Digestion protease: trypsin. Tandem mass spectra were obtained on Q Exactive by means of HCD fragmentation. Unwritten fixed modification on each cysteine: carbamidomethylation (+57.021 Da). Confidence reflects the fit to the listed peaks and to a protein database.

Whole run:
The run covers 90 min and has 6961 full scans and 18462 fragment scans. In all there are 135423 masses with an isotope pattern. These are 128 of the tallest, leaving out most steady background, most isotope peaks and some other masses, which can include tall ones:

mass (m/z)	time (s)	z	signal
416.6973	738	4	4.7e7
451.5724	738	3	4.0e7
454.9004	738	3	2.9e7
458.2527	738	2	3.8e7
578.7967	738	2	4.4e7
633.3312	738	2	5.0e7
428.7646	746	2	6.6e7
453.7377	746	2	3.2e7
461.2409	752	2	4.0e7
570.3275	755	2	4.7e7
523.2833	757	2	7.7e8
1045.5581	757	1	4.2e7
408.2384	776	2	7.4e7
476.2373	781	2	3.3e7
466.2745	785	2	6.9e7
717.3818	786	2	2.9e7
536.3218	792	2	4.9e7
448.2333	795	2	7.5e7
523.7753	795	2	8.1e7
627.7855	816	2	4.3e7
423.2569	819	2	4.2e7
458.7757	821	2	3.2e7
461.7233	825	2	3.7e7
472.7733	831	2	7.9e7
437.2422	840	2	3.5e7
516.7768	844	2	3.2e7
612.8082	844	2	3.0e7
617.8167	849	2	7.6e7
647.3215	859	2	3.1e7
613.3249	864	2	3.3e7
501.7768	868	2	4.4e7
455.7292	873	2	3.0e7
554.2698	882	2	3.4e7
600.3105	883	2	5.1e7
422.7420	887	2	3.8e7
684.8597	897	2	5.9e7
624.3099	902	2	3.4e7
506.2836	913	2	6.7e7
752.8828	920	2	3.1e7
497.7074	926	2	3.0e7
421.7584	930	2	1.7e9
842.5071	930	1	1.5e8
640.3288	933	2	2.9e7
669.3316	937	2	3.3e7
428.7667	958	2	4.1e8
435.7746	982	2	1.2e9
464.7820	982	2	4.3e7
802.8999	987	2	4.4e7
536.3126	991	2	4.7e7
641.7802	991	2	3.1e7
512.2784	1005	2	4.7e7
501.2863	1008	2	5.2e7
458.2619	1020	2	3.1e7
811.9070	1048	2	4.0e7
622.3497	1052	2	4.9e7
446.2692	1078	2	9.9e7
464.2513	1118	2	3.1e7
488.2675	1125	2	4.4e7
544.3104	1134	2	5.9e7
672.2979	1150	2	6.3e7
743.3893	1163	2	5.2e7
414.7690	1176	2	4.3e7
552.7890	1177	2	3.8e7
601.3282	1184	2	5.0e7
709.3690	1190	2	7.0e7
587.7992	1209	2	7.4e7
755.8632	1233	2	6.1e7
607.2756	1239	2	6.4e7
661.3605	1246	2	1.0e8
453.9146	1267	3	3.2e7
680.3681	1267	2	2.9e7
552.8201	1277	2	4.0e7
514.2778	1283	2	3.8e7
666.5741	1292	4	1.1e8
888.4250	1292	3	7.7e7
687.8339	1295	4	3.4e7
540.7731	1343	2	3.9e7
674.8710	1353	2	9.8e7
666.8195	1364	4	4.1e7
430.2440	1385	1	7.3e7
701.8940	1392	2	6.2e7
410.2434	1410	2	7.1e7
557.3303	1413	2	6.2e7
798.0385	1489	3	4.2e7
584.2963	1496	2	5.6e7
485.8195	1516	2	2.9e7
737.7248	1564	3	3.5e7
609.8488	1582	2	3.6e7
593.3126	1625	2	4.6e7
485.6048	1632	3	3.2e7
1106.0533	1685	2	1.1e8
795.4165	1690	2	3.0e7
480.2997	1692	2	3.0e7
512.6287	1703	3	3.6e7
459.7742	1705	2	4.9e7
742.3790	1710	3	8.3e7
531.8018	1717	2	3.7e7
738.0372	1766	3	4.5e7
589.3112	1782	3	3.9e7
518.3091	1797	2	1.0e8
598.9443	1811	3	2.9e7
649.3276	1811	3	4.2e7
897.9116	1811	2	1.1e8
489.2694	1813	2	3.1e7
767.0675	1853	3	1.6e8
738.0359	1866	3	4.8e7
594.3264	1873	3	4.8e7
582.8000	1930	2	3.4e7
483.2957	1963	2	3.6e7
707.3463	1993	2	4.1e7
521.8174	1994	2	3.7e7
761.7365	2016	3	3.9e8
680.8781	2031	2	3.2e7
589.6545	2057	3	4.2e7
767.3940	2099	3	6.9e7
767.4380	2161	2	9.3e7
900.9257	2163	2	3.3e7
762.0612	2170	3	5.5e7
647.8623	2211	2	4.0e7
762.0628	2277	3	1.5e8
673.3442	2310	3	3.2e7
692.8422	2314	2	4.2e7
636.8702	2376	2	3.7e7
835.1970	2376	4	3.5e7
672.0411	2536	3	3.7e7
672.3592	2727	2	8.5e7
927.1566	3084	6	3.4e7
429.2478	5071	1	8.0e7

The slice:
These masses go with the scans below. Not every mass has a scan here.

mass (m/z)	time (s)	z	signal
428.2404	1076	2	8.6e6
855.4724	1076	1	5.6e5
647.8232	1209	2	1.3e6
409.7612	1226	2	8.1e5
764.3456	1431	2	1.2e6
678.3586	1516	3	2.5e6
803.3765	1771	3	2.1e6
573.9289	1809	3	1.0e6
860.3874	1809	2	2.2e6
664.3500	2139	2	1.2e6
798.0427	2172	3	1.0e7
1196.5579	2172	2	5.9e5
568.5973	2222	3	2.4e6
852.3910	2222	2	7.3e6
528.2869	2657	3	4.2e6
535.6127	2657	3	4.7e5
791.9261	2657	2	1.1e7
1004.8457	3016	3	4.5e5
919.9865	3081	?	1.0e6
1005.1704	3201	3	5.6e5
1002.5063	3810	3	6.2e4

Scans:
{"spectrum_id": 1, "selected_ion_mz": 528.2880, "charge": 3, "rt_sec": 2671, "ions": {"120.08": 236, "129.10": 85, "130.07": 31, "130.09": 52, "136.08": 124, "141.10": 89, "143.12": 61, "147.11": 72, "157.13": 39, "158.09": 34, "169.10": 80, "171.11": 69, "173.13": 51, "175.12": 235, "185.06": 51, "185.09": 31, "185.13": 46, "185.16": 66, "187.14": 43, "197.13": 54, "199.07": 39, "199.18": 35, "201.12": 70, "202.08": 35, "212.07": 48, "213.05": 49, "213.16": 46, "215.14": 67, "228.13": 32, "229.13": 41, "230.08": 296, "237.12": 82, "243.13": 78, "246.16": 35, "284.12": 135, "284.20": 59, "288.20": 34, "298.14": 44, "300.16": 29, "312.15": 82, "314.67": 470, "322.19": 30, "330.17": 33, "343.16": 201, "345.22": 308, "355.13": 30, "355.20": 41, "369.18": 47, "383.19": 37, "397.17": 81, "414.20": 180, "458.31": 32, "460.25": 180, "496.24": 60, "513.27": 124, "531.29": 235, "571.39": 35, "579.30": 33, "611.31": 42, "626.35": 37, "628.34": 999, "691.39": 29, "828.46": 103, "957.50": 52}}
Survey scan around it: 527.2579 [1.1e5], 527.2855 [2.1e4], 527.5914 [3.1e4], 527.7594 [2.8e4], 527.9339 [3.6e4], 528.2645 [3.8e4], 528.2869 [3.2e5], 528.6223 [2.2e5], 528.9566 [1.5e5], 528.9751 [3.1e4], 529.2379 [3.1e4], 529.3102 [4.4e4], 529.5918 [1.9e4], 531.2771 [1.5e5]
Peak identities: 141.10: int(PA-CO), 143.12: int(AV-CO), 157.13: int(LA-CO), 158.09: y1-NH3, 169.10: int(PA), 171.11: int(AV), 173.13: int(SL-CO), 175.12: y1, 185.13: int(LA), 185.16: int(VL-CO), 201.12: int(SL), 202.08: a2, 212.07: b2-H2O, 213.05: b2-NH3, 213.16: int(VL), 215.14: int(LE-CO), 228.13: int(NL), 229.13: y2-NH3, 230.08: b2, 243.13: int(LE), 246.16: y2, 284.12: int(PAD), 284.20: int(LAV), 312.15: int(LES-H2O), 314.67: y6++, 330.17: int(LES), 343.16: b3, 345.22: y3, 383.19: int(PADV), 397.17: b4-NH3, 414.20: b4, 460.25: y4, 496.24: b5-NH3, 513.27: b5, 531.29: y5, 611.31: y6-NH3, 626.35: b6, 628.34: y6, 828.46: y8, 957.50: y9
First choice: DNLAVLESLPADVAR (secure)

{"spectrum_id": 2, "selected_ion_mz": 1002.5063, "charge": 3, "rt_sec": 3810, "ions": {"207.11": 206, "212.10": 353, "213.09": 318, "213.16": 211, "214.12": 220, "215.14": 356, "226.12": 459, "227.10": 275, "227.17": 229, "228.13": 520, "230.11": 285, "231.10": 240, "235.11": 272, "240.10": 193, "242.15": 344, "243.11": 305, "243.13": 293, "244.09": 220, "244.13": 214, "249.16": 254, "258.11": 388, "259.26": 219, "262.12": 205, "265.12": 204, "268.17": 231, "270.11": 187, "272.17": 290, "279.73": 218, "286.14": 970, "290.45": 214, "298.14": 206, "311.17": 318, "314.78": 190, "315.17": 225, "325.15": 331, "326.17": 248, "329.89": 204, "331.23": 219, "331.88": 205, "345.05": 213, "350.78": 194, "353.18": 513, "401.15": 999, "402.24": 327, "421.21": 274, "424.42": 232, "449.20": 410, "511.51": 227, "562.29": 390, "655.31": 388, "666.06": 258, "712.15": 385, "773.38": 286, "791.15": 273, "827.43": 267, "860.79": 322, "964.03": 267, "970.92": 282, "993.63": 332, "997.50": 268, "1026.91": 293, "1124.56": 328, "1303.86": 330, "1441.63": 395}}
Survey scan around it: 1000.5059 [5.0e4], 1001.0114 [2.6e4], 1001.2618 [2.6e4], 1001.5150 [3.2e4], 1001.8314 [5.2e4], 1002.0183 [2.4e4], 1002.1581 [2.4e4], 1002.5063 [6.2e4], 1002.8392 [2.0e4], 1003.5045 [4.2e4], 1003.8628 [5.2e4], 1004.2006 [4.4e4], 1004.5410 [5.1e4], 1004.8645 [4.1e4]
Peak identities: -
First choice: none found

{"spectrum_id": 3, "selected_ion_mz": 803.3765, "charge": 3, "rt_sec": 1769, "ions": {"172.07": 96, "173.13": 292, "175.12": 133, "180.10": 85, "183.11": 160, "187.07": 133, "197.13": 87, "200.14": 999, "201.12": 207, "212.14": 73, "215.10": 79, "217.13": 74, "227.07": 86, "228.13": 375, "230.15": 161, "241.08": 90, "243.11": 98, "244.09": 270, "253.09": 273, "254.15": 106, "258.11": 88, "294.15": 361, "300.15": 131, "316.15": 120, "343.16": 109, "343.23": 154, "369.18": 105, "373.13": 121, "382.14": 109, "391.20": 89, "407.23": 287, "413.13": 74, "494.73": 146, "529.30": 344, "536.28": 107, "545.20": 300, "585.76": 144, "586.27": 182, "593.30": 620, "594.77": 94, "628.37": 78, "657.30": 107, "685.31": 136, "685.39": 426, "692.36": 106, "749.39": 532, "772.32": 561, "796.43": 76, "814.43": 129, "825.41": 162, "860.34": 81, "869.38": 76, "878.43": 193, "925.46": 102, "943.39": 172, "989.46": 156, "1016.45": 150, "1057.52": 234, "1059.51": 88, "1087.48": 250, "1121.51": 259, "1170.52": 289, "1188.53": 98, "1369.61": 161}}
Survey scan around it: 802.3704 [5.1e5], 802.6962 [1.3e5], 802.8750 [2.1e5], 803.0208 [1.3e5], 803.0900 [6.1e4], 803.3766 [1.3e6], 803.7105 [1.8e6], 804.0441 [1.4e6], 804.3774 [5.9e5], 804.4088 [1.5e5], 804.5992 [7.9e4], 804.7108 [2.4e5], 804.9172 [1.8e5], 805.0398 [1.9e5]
Peak identities: 173.13: int(TV-CO), 183.11: int(TV-H2O), 187.07: int(EG), 200.14: a2, 201.12: int(TV), 215.10: int(VD), 228.13: b2, 230.15: y2-CH4SO, 244.09: int(DQ), 253.09: int(HD), 258.11: int(QE), 294.15: y2, 300.15: int(GEL), 316.15: int(TVD), 343.16: int(VDQ), 343.23: y3-CH4SO, 373.13: int(DQE), 382.14: int(EHD), 391.20: b3, 407.23: y3, 529.30: y5-CH4SO, 536.28: y4, 545.20: int(YEHD), 585.76: b10-H2O++, 586.27: b10-H2O++ M+1, 593.30: y5, 594.77: b10++, 628.37: y6-CH4SO, 657.30: b5, 685.39: y7-CH4SO, 692.36: y6, 749.39: y7, 772.32: b6, 814.43: y8-CH4SO, 869.38: b7, 878.43: y8, 989.46: y9-NH3, 1016.45: b8, 1057.52: y10-CH4SO, 1087.48: b9, 1121.51: y10, 1170.52: b10-H2O, 1188.53: b10
First choice: NIYEHDPFATVDQEGVGELM(+15.99)K (secure)

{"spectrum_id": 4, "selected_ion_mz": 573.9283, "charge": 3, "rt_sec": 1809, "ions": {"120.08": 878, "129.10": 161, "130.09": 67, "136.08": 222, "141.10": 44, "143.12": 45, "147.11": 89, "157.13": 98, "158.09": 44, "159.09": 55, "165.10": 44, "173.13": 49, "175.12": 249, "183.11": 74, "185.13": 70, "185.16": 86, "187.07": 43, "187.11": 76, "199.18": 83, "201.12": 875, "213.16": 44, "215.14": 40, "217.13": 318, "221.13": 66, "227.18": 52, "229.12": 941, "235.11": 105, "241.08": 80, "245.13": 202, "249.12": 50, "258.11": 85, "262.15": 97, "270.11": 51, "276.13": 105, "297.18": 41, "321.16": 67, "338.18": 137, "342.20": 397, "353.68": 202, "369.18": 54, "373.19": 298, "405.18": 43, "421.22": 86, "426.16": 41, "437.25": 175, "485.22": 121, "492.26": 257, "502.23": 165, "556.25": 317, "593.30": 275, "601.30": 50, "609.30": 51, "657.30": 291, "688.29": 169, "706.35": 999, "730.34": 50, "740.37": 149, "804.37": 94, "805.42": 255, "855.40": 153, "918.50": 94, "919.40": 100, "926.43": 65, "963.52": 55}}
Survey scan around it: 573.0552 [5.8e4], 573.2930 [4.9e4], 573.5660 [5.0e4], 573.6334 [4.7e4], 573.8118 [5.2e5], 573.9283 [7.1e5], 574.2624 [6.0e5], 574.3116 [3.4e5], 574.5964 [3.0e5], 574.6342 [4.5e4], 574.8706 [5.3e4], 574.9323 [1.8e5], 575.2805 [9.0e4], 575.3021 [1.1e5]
Peak identities: 120.08: imm(F), 136.08: imm(Y), 158.09: y1-NH3, 175.12: y1, 187.07: int(AD), 201.12: a2, 217.13: int(PF-CO), 221.13: int(FT-CO), 229.12: b2, 245.13: int(PF), 249.12: int(FT), 258.11: int(QE), 276.13: int(FQ), 321.16: y2-NH3, 338.18: y2, 373.19: int(PFQ), 405.18: int(FQE), 421.22: y3-CH4SO, 485.22: y3, 492.26: y4-CH4SO, 502.23: int(EPFQ), 556.25: y4, 593.30: y5-CH4SO, 601.30: b5, 657.30: y5, 688.29: int(PFQEAD), 730.34: b6, 740.37: y6-CH4SO, 804.37: y6, 855.40: y7-CH4SO, 919.40: y7, 926.43: y8-CH4SO
First choice: VEPFQEADFTAM(+15.99)YR (secure)
Likely co-fragmented peptide: DLIVPGDVYR, 2+, precursor 573.81. Ions: 342.20: b3, 437.25: y3, 609.30: y5, 706.35: y6, 805.42: y7, 918.50: y8

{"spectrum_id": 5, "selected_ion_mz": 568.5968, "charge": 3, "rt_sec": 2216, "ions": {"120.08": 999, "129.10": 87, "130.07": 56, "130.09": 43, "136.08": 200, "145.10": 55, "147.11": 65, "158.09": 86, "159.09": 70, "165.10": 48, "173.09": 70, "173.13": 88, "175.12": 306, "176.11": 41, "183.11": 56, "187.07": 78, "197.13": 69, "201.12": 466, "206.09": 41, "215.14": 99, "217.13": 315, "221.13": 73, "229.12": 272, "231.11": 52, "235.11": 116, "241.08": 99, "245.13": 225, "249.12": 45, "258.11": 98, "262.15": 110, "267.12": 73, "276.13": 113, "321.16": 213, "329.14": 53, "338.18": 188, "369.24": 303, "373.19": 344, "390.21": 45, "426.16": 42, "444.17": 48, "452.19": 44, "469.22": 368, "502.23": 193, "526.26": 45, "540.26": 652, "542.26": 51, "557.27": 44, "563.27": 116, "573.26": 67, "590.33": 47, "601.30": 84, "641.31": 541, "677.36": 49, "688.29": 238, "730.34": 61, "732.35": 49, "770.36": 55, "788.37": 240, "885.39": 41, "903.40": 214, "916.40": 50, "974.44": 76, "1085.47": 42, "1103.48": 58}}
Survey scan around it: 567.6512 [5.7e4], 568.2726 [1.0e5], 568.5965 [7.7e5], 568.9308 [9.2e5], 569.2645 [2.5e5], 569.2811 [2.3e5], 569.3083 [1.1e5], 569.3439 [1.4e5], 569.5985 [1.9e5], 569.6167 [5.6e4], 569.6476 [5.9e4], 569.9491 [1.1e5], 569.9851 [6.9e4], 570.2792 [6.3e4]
Against scan 4, the neutral mass is about 15.99 Da lighter. Shared peaks include scan 4's b2, b5, b6, y1 and y2. Shifted by that mass: scan 4's y3 to 469.22, y4 to 540.26, y5 to 641.31, y6 to 788.37, y7 to 903.40.
Peak identities: 120.08: imm(F), 136.08: imm(Y), 145.10: int(TA-CO), 158.09: y1-NH3, 173.09: int(TA), 175.12: y1, 187.07: int(AD), 201.12: a2, 217.13: int(PF-CO), 221.13: int(FT-CO), 229.12: b2, 231.11: int(FT-H2O), 245.13: int(PF), 249.12: int(FT), 258.11: int(QE), 276.13: int(FQ), 321.16: y5++, 329.14: int(QEA), 338.18: y2, 373.19: int(PFQ), 444.17: int(QEAD), 452.19: y3-NH3, 469.22: y3, 502.23: int(EPFQ), 540.26: y4, 573.26: int(PFQEA), 601.30: b5, 641.31: y5, 688.29: int(PFQEAD), 730.34: b6, 770.36: y6-H2O, 788.37: y6, 885.39: y7-H2O, 903.40: y7, 916.40: b8, 974.44: y8, 1085.47: y9-H2O, 1103.48: y9
First choice: VEPFQEADFTAMYR (secure)

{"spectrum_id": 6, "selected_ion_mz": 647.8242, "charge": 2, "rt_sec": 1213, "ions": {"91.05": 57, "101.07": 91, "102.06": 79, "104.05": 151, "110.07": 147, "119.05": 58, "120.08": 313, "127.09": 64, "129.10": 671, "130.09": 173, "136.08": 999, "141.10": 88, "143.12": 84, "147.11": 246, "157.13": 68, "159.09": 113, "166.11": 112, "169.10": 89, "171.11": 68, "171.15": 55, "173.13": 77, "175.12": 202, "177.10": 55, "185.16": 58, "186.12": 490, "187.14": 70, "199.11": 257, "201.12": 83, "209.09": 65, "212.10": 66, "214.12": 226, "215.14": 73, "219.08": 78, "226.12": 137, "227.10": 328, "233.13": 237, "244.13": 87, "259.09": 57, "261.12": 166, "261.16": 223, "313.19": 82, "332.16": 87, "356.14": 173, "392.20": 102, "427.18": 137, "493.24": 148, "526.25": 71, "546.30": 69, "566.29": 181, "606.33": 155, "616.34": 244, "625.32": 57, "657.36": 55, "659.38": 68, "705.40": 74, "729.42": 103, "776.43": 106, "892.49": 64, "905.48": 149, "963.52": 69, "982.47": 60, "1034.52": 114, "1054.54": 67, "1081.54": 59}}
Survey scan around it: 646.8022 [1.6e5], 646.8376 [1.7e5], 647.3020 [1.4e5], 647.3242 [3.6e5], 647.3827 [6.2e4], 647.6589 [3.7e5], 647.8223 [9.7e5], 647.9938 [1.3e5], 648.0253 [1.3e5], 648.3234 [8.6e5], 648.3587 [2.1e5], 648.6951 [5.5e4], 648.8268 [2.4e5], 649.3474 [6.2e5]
Peak identities: 102.06: imm(E), 104.05: imm(M), 129.10: y1-H2O, 130.09: y1-NH3, 136.08: imm(Y), 147.11: y1, 233.13: a2, 244.13: y2-NH3, 261.12: b2, 261.16: y2, 356.14: int(PEE), 392.20: y3, 427.18: int(PEEA), 493.24: y4, 526.25: int(PEEAV), 566.29: y10++, 606.33: y5, 705.40: y6, 776.43: y7, 905.48: y8, 1034.52: y9
First choice: YPEEAVLTMNK (secure)

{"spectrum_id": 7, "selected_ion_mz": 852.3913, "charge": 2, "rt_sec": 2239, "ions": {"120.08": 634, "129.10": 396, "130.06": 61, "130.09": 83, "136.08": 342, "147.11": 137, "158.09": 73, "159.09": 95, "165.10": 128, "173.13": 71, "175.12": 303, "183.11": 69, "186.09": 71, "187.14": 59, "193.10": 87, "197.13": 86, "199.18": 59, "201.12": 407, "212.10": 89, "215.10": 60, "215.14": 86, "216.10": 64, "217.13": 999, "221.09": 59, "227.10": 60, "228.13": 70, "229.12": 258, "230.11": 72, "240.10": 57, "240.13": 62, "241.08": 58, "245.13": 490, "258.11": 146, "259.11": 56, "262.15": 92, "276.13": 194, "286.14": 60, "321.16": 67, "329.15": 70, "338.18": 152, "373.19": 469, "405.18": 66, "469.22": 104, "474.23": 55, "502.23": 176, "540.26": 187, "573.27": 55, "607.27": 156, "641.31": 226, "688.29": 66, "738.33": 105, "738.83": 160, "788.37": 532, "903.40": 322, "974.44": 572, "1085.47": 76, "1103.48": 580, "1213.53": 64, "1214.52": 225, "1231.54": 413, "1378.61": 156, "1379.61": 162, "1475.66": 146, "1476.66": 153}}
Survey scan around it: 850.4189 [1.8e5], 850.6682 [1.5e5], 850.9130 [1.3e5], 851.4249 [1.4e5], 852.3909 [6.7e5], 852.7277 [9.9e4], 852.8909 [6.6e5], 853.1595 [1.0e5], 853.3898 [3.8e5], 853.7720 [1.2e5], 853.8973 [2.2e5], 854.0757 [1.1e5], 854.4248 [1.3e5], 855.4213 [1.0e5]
Same neutral mass as scan 5, in a different charge state and at about the same time. The peaks in common include scan 5's y2, y3, y4, y5, y6, y7, y8 and y9.
Peak identities: 120.08: imm(F), 136.08: imm(Y), 158.09: y1-NH3, 175.12: y1, 201.12: a2, 217.13: int(PF-CO), 227.10: int(EP), 229.12: b2, 230.11: int(QE-CO), 240.10: int(QE-H2O), 245.13: int(PF), 258.11: int(QE), 276.13: int(FQ), 321.16: y2-NH3, 329.15: int(QEA), 338.18: y2, 373.19: int(PFQ), 405.18: int(FQE), 469.22: y3, 502.23: int(EPFQ), 540.26: y4, 573.27: int(PFQEA), 607.27: y10-H2O++, 641.31: y5, 688.29: int(PFQEAD), 738.33: y12++, 738.83: y12++ M+1, 788.37: y6, 903.40: y7, 974.44: y8, 1085.47: y9-H2O, 1103.48: y9, 1213.53: y10-H2O, 1214.52: y10-NH3, 1231.54: y10, 1378.61: y11, 1379.61: y11 M+1, 1475.66: y12, 1476.66: y12 M+1
First choice: VEPFQEADFTAMYR (secure)

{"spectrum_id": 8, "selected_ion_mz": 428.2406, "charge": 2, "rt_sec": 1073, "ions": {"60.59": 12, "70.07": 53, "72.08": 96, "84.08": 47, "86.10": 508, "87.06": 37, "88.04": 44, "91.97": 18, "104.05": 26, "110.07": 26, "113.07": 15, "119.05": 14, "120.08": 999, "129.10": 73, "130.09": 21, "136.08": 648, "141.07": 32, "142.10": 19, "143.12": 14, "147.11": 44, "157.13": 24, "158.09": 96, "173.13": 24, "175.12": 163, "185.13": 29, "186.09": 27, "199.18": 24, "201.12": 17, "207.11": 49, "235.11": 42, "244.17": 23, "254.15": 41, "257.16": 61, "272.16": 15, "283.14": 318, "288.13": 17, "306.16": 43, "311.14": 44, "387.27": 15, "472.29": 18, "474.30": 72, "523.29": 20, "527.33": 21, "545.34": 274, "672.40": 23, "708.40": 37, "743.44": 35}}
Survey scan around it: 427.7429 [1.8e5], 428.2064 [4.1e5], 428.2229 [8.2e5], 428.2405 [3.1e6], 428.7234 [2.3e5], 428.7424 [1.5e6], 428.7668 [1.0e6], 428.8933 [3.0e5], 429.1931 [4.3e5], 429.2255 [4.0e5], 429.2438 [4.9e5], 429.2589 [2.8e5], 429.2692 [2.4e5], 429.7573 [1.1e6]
Peak identities: 72.08: imm(V), 86.10: imm(L/I), 120.08: imm(F), 136.08: imm(Y), 158.09: y1-NH3, 173.13: int(SI-CO), 175.12: y1, 201.12: int(SI), 207.11: int(YA-CO), 235.11: int(YA), 254.15: int(ASI-H2O), 257.16: y2-NH3, 272.16: int(ASI), 283.14: a2, 311.14: b2, 387.27: y3, 474.30: y4, 527.33: y5-H2O, 545.34: y5, 708.40: y6
First choice: FYASIVR (secure)

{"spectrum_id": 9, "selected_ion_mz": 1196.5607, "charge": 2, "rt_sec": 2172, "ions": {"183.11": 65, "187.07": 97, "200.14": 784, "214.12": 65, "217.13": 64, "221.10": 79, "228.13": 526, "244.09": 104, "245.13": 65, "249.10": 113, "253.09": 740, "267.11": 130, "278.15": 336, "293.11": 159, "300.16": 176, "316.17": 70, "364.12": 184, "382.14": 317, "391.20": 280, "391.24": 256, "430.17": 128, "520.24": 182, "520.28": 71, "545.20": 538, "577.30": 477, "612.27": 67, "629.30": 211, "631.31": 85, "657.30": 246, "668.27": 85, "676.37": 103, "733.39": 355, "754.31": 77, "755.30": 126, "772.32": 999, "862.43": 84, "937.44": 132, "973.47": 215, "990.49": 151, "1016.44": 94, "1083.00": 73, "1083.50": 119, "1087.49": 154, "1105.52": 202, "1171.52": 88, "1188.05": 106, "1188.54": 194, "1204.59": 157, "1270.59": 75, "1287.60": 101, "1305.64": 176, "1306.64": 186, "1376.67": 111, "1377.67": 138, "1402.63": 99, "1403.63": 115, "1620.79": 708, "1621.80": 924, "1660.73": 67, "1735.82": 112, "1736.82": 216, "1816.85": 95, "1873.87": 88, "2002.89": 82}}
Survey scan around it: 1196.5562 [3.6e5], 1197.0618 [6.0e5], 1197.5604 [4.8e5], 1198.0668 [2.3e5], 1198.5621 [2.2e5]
Compared with scan 3, this peptide measures about 16.00 Da lighter. Recurring here: that scan's b2, b3, b5, b6, b8 and b9. Moved by the same mass: that scan's y2 to 278.15, y3 to 391.24, y4 to 520.28, y5 to 577.30, y6 to 676.37.
Peak identities: 187.07: int(EG), 200.14: a2, 214.12: int(GVG), 217.13: int(PF-CO), 228.13: b2, 244.09: int(DQ), 245.13: int(PF), 249.10: int(EH-H2O), 253.09: int(HD), 267.11: int(EH), 278.15: y2, 293.11: int(YE), 300.16: int(GEL), 316.17: int(PFA), 364.12: int(EHD-H2O), 382.14: int(EHD), 391.20: b3, 391.24: y3, 430.17: int(YEH), 520.24: b4, 520.28: y4, 545.20: int(YEHD), 577.30: y5, 629.30: a5, 631.31: int(PFATVD), 657.30: b5, 676.37: y6, 733.39: y7, 754.31: b6-H2O, 755.30: b6-NH3, 772.32: b6, 862.43: y8, 973.47: y9-NH3, 990.49: y9, 1016.44: b8, 1083.00: y19++, 1083.50: y19++ M+1, 1087.49: b9, 1105.52: y10, 1188.05: precursor-NH3++, 1188.54: precursor-NH3++ M+1, 1204.59: y11, 1287.60: b11, 1305.64: y12, 1306.64: y12 M+1, 1376.67: y13, 1377.67: y13 M+1, 1402.63: b12, 1403.63: b12 M+1, 1620.79: y15, 1621.80: y15 M+1, 1735.82: y16, 1736.82: y16 M+1
First choice: NIYEHDPFATVDQEGVGELMK (secure)

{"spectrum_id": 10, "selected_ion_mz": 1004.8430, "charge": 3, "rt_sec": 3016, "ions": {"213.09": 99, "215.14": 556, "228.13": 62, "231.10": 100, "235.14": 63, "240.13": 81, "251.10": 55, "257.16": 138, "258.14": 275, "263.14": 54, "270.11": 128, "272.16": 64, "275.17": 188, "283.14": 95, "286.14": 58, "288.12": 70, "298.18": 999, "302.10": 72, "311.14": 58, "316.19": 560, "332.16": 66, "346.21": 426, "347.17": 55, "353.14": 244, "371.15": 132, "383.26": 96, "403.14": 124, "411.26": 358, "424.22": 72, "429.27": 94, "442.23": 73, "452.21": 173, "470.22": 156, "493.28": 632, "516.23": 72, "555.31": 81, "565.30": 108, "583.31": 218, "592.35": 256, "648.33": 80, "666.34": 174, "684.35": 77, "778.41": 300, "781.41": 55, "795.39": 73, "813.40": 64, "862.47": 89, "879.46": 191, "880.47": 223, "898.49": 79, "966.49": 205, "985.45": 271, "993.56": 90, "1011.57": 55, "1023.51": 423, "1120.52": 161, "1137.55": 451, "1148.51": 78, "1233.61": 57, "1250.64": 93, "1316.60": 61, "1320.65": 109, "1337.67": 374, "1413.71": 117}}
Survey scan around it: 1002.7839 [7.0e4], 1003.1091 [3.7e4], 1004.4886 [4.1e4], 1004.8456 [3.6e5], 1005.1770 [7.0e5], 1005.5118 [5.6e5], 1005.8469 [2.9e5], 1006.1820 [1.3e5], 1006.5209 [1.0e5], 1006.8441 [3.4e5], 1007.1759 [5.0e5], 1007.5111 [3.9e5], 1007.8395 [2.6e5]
Peak identities: 213.09: int(PD), 215.14: b2, 228.13: int(LN), 231.10: int(TE), 235.14: int(YV-CO), 257.16: y2-H2O, 258.14: y2-NH3, 263.14: int(YV), 270.11: int(PDG), 275.17: y2, 286.14: int(GEV), 288.12: int(TEG), 298.18: b3-H2O, 302.10: int(EGD), 316.19: b3, 346.21: y3, 347.17: int(FAQ), 371.15: int(PDGT), 403.14: int(TEGD), 411.26: b4-H2O, 429.27: b4, 470.22: int(PDGTV), 493.28: y4, 583.31: int(PDGTVL), 592.35: y5, 778.41: y7, 781.41: b8-H2O, 879.46: y8, 880.47: b9-H2O, 898.49: b9, 966.49: y9, 993.56: b10-H2O, 1011.57: b10, 1023.51: y10, 1120.52: y11-NH3, 1137.55: y11, 1233.61: y12-NH3, 1250.64: y12, 1320.65: y13-NH3, 1337.67: y13, 1413.71: b14
First choice: TLTLPDGTVLTEGDYVSLNGSTGEVFAQK (secure)

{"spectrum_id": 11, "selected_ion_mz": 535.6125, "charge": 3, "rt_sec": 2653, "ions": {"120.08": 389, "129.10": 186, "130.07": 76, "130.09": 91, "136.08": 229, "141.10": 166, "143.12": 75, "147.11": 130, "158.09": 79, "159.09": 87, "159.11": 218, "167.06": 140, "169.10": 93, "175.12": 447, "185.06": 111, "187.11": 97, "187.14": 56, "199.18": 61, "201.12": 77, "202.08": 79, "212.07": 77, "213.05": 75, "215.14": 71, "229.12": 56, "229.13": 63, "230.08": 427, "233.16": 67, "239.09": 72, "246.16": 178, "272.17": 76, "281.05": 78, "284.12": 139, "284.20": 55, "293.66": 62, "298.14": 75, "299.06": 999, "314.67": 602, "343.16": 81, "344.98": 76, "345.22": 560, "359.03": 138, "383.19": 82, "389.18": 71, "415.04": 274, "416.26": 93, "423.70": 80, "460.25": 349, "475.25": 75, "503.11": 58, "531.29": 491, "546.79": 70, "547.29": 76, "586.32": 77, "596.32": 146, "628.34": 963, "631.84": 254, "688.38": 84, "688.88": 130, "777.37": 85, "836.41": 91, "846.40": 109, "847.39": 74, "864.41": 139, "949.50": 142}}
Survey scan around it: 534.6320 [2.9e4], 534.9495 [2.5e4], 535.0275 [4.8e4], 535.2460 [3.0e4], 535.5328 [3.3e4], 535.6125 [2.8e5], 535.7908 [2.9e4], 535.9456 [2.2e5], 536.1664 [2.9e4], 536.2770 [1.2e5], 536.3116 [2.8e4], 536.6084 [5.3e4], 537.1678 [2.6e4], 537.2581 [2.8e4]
Relative to scan 1, the neutral mass is about 21.97 Da heavier. Shared peaks include scan 1's b3, y1, y2, y3, y4, y5, y6 and y6++.
Peak identities: 141.10: int(PA-CO), 158.09: y1-NH3, 169.10: int(PA), 175.12: y1, 201.12: int(SL), 202.08: a2, 212.07: b2-H2O, 213.05: b2-NH3, 229.13: y2-NH3, 230.08: b2, 246.16: y2, 284.12: int(PAD), 284.20: int(LAV), 314.67: y6++, 343.16: b3, 345.22: y3, 383.19: int(PADV), 460.25: y4, 531.29: y5, 546.79: y10++, 547.29: y10++ M+1, 596.32: y11++, 628.34: y6, 631.84: y12++, 688.38: y13++, 688.88: y13++ M+1, 777.37: b7, 836.41: a8, 846.40: b8-H2O, 847.39: b8-NH3, 864.41: b8
First choice: DNLAVLESLPADVAR + a sodium ion in place of a proton (+21.982 Da) (site open) (probable)

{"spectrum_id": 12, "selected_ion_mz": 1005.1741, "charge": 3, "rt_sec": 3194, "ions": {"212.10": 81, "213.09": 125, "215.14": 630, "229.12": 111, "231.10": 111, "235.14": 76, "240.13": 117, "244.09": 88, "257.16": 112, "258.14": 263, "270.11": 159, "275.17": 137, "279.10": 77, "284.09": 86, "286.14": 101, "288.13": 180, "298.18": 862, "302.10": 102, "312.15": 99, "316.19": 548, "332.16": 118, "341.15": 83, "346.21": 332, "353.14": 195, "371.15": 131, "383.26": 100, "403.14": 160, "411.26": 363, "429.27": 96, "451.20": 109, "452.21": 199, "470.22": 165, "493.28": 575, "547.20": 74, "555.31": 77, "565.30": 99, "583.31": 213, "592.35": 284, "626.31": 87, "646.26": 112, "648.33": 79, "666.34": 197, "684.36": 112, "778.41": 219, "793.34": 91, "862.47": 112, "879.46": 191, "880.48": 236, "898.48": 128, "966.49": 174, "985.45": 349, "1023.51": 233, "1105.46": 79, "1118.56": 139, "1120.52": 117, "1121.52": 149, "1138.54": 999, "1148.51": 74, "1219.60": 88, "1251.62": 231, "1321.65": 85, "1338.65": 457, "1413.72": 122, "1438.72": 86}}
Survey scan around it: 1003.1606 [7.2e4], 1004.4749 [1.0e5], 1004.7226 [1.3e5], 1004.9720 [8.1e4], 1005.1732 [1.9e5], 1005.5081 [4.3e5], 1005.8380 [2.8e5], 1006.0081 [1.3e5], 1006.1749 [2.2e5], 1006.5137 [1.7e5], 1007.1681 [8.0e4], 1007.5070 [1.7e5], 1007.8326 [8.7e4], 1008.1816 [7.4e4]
Compared with scan 10, this peptide measures about 0.99 Da heavier. Recurring here: that scan's y2, y3, y4, y5, y7, y8, y9 and y10. Moved by the same mass: that scan's y11 to 1138.54, y12 to 1251.62, y13 to 1338.65.
Peak identities: 213.09: int(PD), 215.14: b2, 229.12: int(LN(+0.98)), 231.10: int(TE), 257.16: y2-H2O, 258.14: y2-NH3, 270.11: int(PDG), 275.17: y2, 279.10: int(DY), 284.09: int(EGD-H2O), 286.14: int(LN(+0.98)G), 298.18: b3-H2O, 302.10: int(EGD), 316.19: b3, 346.21: y3, 371.15: int(PDGT), 403.14: int(TEGD), 411.26: b4-H2O, 429.27: b4, 470.22: int(PDGTV), 493.28: y4, 583.31: int(PDGTVL), 592.35: y5, 626.31: y12++, 778.41: y7, 879.46: y8, 880.48: b9-H2O, 898.48: b9, 966.49: y9, 1023.51: y10, 1120.52: y11-H2O, 1121.52: y11-H2O M+1, 1138.54: y11, 1251.62: y12, 1338.65: y13, 1413.72: b14
First choice: TLTLPDGTVLTEGDYVSLN(+0.98)GSTGEVFAQK (secure)

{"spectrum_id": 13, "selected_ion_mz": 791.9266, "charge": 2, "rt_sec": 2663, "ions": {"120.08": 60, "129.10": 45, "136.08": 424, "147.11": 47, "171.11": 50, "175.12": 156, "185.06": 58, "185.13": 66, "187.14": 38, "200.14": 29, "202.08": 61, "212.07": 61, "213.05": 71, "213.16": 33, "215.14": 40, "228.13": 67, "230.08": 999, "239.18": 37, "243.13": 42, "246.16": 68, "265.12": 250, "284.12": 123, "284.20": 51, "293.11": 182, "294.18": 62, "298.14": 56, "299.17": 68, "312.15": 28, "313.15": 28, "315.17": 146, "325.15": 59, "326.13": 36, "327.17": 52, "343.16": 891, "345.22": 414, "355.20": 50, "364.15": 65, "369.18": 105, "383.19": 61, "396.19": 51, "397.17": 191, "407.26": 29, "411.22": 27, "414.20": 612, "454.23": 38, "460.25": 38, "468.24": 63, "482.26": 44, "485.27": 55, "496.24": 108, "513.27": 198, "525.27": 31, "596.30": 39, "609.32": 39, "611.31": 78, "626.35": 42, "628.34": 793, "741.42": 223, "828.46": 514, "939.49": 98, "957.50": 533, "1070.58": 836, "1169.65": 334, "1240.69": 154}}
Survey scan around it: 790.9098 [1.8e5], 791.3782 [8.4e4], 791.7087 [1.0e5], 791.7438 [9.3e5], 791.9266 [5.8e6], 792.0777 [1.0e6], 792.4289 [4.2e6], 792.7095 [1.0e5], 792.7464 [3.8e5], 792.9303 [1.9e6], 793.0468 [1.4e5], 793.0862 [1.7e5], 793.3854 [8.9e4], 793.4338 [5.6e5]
Same neutral mass as scan 1, at another charge and at about the same time. Shared peaks include that scan's b6, y1, y2, y3, y4, y6, y8 and y9.
Peak identities: 171.11: int(AV), 175.12: y1, 185.13: int(LA), 200.14: int(NL-CO), 202.08: a2, 212.07: b2-H2O, 213.05: b2-NH3, 213.16: int(VL), 215.14: int(LE-CO), 228.13: int(NL), 230.08: b2, 243.13: int(LE), 246.16: y2, 284.12: int(PAD), 284.20: int(LAV), 299.17: int(NLA), 315.17: a3, 325.15: b3-H2O, 326.13: b3-NH3, 343.16: b3, 345.22: y3, 383.19: int(PADV), 396.19: b4-H2O, 397.17: b4-NH3, 414.20: b4, 454.23: int(PADVA), 460.25: y4, 485.27: a5, 496.24: b5-NH3, 513.27: b5, 609.32: b6-NH3, 611.31: y6-NH3, 626.35: b6, 628.34: y6, 741.42: y7, 828.46: y8, 939.49: y9-H2O, 957.50: y9, 1070.58: y10, 1169.65: y11, 1240.69: y12
First choice: DNLAVLESLPADVAR (secure)

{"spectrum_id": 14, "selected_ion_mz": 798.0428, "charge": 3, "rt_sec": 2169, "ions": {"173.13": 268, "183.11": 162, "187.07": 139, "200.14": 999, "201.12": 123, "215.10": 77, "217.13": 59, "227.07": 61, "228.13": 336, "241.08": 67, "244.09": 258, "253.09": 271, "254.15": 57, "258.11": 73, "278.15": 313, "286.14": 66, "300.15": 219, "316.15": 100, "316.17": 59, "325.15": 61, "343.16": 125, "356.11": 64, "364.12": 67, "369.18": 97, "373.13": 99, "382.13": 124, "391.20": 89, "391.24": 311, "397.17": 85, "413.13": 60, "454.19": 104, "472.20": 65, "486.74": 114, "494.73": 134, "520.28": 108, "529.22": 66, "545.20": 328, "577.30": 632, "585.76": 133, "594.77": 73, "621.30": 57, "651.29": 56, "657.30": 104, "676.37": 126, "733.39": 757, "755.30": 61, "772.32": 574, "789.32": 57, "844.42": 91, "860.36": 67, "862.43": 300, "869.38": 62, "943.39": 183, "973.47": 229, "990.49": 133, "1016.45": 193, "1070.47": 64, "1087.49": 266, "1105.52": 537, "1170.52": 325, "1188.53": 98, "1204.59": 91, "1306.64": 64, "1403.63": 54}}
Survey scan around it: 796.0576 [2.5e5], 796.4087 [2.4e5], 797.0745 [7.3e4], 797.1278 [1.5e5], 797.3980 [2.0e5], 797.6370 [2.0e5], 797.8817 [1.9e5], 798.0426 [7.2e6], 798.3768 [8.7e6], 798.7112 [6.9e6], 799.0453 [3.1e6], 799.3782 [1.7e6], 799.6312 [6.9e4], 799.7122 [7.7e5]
Same neutral mass as scan 9, in a different charge state and at about the same time. Shared peaks include that scan's y4, y5, y6, y7, y8, y9, y10 and y11.
Peak identities: 173.13: int(TV-CO), 183.11: int(TV-H2O), 187.07: int(EG), 200.14: a2, 201.12: int(TV), 215.10: int(VD), 228.13: b2, 244.09: int(DQ), 253.09: int(HD), 258.11: int(QE), 278.15: y2, 286.14: int(EGV), 300.15: int(GEL), 316.15: int(TVD), 316.17: int(PFA), 343.16: int(VDQ), 364.12: int(EHD-H2O), 373.13: int(DQE), 382.13: int(EHD), 391.20: b3, 391.24: y3, 472.20: int(VDQE), 486.74: y9-H2O++, 520.28: y4, 545.20: int(YEHD), 577.30: y5, 585.76: b10-H2O++, 594.77: b10++, 657.30: b5, 676.37: y6, 733.39: y7, 755.30: b6-NH3, 772.32: b6, 844.42: y8-H2O, 862.43: y8, 869.38: b7, 973.47: y9-NH3, 990.49: y9, 1016.45: b8, 1087.49: b9, 1105.52: y10, 1170.52: b10-H2O, 1188.53: b10, 1204.59: y11
First choice: NIYEHDPFATVDQEGVGELMK (secure)

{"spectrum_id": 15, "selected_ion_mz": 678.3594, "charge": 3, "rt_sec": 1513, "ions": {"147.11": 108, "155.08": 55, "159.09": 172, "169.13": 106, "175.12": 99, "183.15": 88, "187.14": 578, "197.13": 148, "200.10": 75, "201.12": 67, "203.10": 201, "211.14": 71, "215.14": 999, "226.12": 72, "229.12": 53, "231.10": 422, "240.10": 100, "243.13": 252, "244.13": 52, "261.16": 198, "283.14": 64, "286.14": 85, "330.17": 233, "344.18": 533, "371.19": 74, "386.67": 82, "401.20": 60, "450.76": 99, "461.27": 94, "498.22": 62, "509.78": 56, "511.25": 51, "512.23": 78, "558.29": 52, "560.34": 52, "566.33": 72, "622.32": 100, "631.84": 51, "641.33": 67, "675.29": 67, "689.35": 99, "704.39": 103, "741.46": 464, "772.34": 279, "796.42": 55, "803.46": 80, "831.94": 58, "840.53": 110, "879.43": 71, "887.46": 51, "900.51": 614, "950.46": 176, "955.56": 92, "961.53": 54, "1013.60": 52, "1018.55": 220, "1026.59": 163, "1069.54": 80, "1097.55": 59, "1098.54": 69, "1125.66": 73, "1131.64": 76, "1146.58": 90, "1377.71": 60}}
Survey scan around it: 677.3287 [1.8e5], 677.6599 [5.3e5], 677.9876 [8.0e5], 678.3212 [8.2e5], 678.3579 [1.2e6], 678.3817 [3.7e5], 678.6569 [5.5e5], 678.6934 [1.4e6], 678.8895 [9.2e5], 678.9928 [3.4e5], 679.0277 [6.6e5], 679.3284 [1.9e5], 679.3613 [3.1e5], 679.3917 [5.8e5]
Peak identities: 147.11: y1, 215.14: a2, 243.13: b2, 244.13: y2-NH3, 261.16: y2, 330.17: int(TLD), 371.19: b3, 401.20: int(ATLD), 461.27: y4, 509.78: y10++, 560.34: y5, 566.33: y11++, 631.84: y12++, 689.35: y13++, 796.42: y15++, 803.46: y7, 831.94: y16++, 887.46: y17-NH3++, 961.53: y9, 1018.55: y10, 1131.64: y11, 1377.71: y13
First choice: LEQATLDMLGSADKVTVNK (secure)

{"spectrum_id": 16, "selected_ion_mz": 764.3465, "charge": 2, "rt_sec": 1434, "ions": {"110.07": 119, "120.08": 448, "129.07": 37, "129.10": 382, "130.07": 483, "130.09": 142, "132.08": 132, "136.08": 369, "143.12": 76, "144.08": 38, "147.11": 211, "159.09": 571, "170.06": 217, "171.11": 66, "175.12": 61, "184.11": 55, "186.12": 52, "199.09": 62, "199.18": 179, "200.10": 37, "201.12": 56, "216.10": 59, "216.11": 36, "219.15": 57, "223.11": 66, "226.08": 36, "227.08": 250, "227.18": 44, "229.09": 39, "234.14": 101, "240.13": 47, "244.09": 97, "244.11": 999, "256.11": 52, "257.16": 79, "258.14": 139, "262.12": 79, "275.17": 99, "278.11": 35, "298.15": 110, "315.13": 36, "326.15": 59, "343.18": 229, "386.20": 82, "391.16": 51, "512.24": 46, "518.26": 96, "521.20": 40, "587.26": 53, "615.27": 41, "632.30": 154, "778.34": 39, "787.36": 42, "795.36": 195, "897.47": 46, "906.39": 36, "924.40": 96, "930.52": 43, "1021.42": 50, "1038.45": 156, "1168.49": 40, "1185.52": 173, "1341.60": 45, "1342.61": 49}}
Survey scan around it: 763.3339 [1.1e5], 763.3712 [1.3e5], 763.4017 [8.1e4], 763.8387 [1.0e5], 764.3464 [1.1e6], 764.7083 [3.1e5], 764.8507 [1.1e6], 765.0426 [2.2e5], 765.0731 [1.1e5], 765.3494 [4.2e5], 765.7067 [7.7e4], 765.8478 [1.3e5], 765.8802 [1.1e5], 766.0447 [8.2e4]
Peak identities: 120.08: imm(F), 129.10: y1-H2O, 130.09: y1-NH3, 136.08: imm(Y), 147.11: y1, 159.09: imm(W), 216.10: int(NE-CO), 216.11: a2, 226.08: int(NE-H2O), 229.09: int(NN), 244.09: int(NE), 244.11: b2, 257.16: y2-H2O, 258.14: y2-NH3, 262.12: int(FN), 275.17: y2, 278.11: int(YN), 343.18: b3, 386.20: y3-H2O, 391.16: int(FNE), 518.26: y4, 521.20: int(NEYN), 587.26: b5-NH3, 615.27: y5-NH3, 632.30: y5, 778.34: y6-NH3, 795.36: y6, 906.39: y7-H2O, 924.40: y7, 1021.42: y8-NH3, 1038.45: y8, 1168.49: y9-NH3, 1185.52: y9, 1341.60: y11
First choice: WGVFNEYNNEQK (secure)

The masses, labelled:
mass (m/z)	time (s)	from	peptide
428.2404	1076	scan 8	FYASIVR
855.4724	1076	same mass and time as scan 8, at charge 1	FYASIVR
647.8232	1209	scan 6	YPEEAVLTMNK
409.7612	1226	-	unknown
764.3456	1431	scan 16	WGVFNEYNNEQK
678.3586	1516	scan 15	LEQATLDMLGSADKVTVNK
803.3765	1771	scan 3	NIYEHDPFATVDQEGVGELM(+15.99)K
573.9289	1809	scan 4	VEPFQEADFTAM(+15.99)YR
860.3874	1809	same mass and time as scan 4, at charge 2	VEPFQEADFTAM(+15.99)YR
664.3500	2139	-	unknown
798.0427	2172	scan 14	NIYEHDPFATVDQEGVGELMK
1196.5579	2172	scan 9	NIYEHDPFATVDQEGVGELMK
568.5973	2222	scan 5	VEPFQEADFTAMYR
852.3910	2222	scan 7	VEPFQEADFTAMYR
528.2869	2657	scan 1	DNLAVLESLPADVAR
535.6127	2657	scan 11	DNLAVLESLPADVAR with a sodium ion in place of a proton (+21.982 Da) (unlocalised)
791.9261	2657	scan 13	DNLAVLESLPADVAR
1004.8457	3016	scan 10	TLTLPDGTVLTEGDYVSLNGSTGEVFAQK
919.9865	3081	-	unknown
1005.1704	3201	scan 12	TLTLPDGTVLTEGDYVSLN(+0.98)GSTGEVFAQK
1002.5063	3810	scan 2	unknown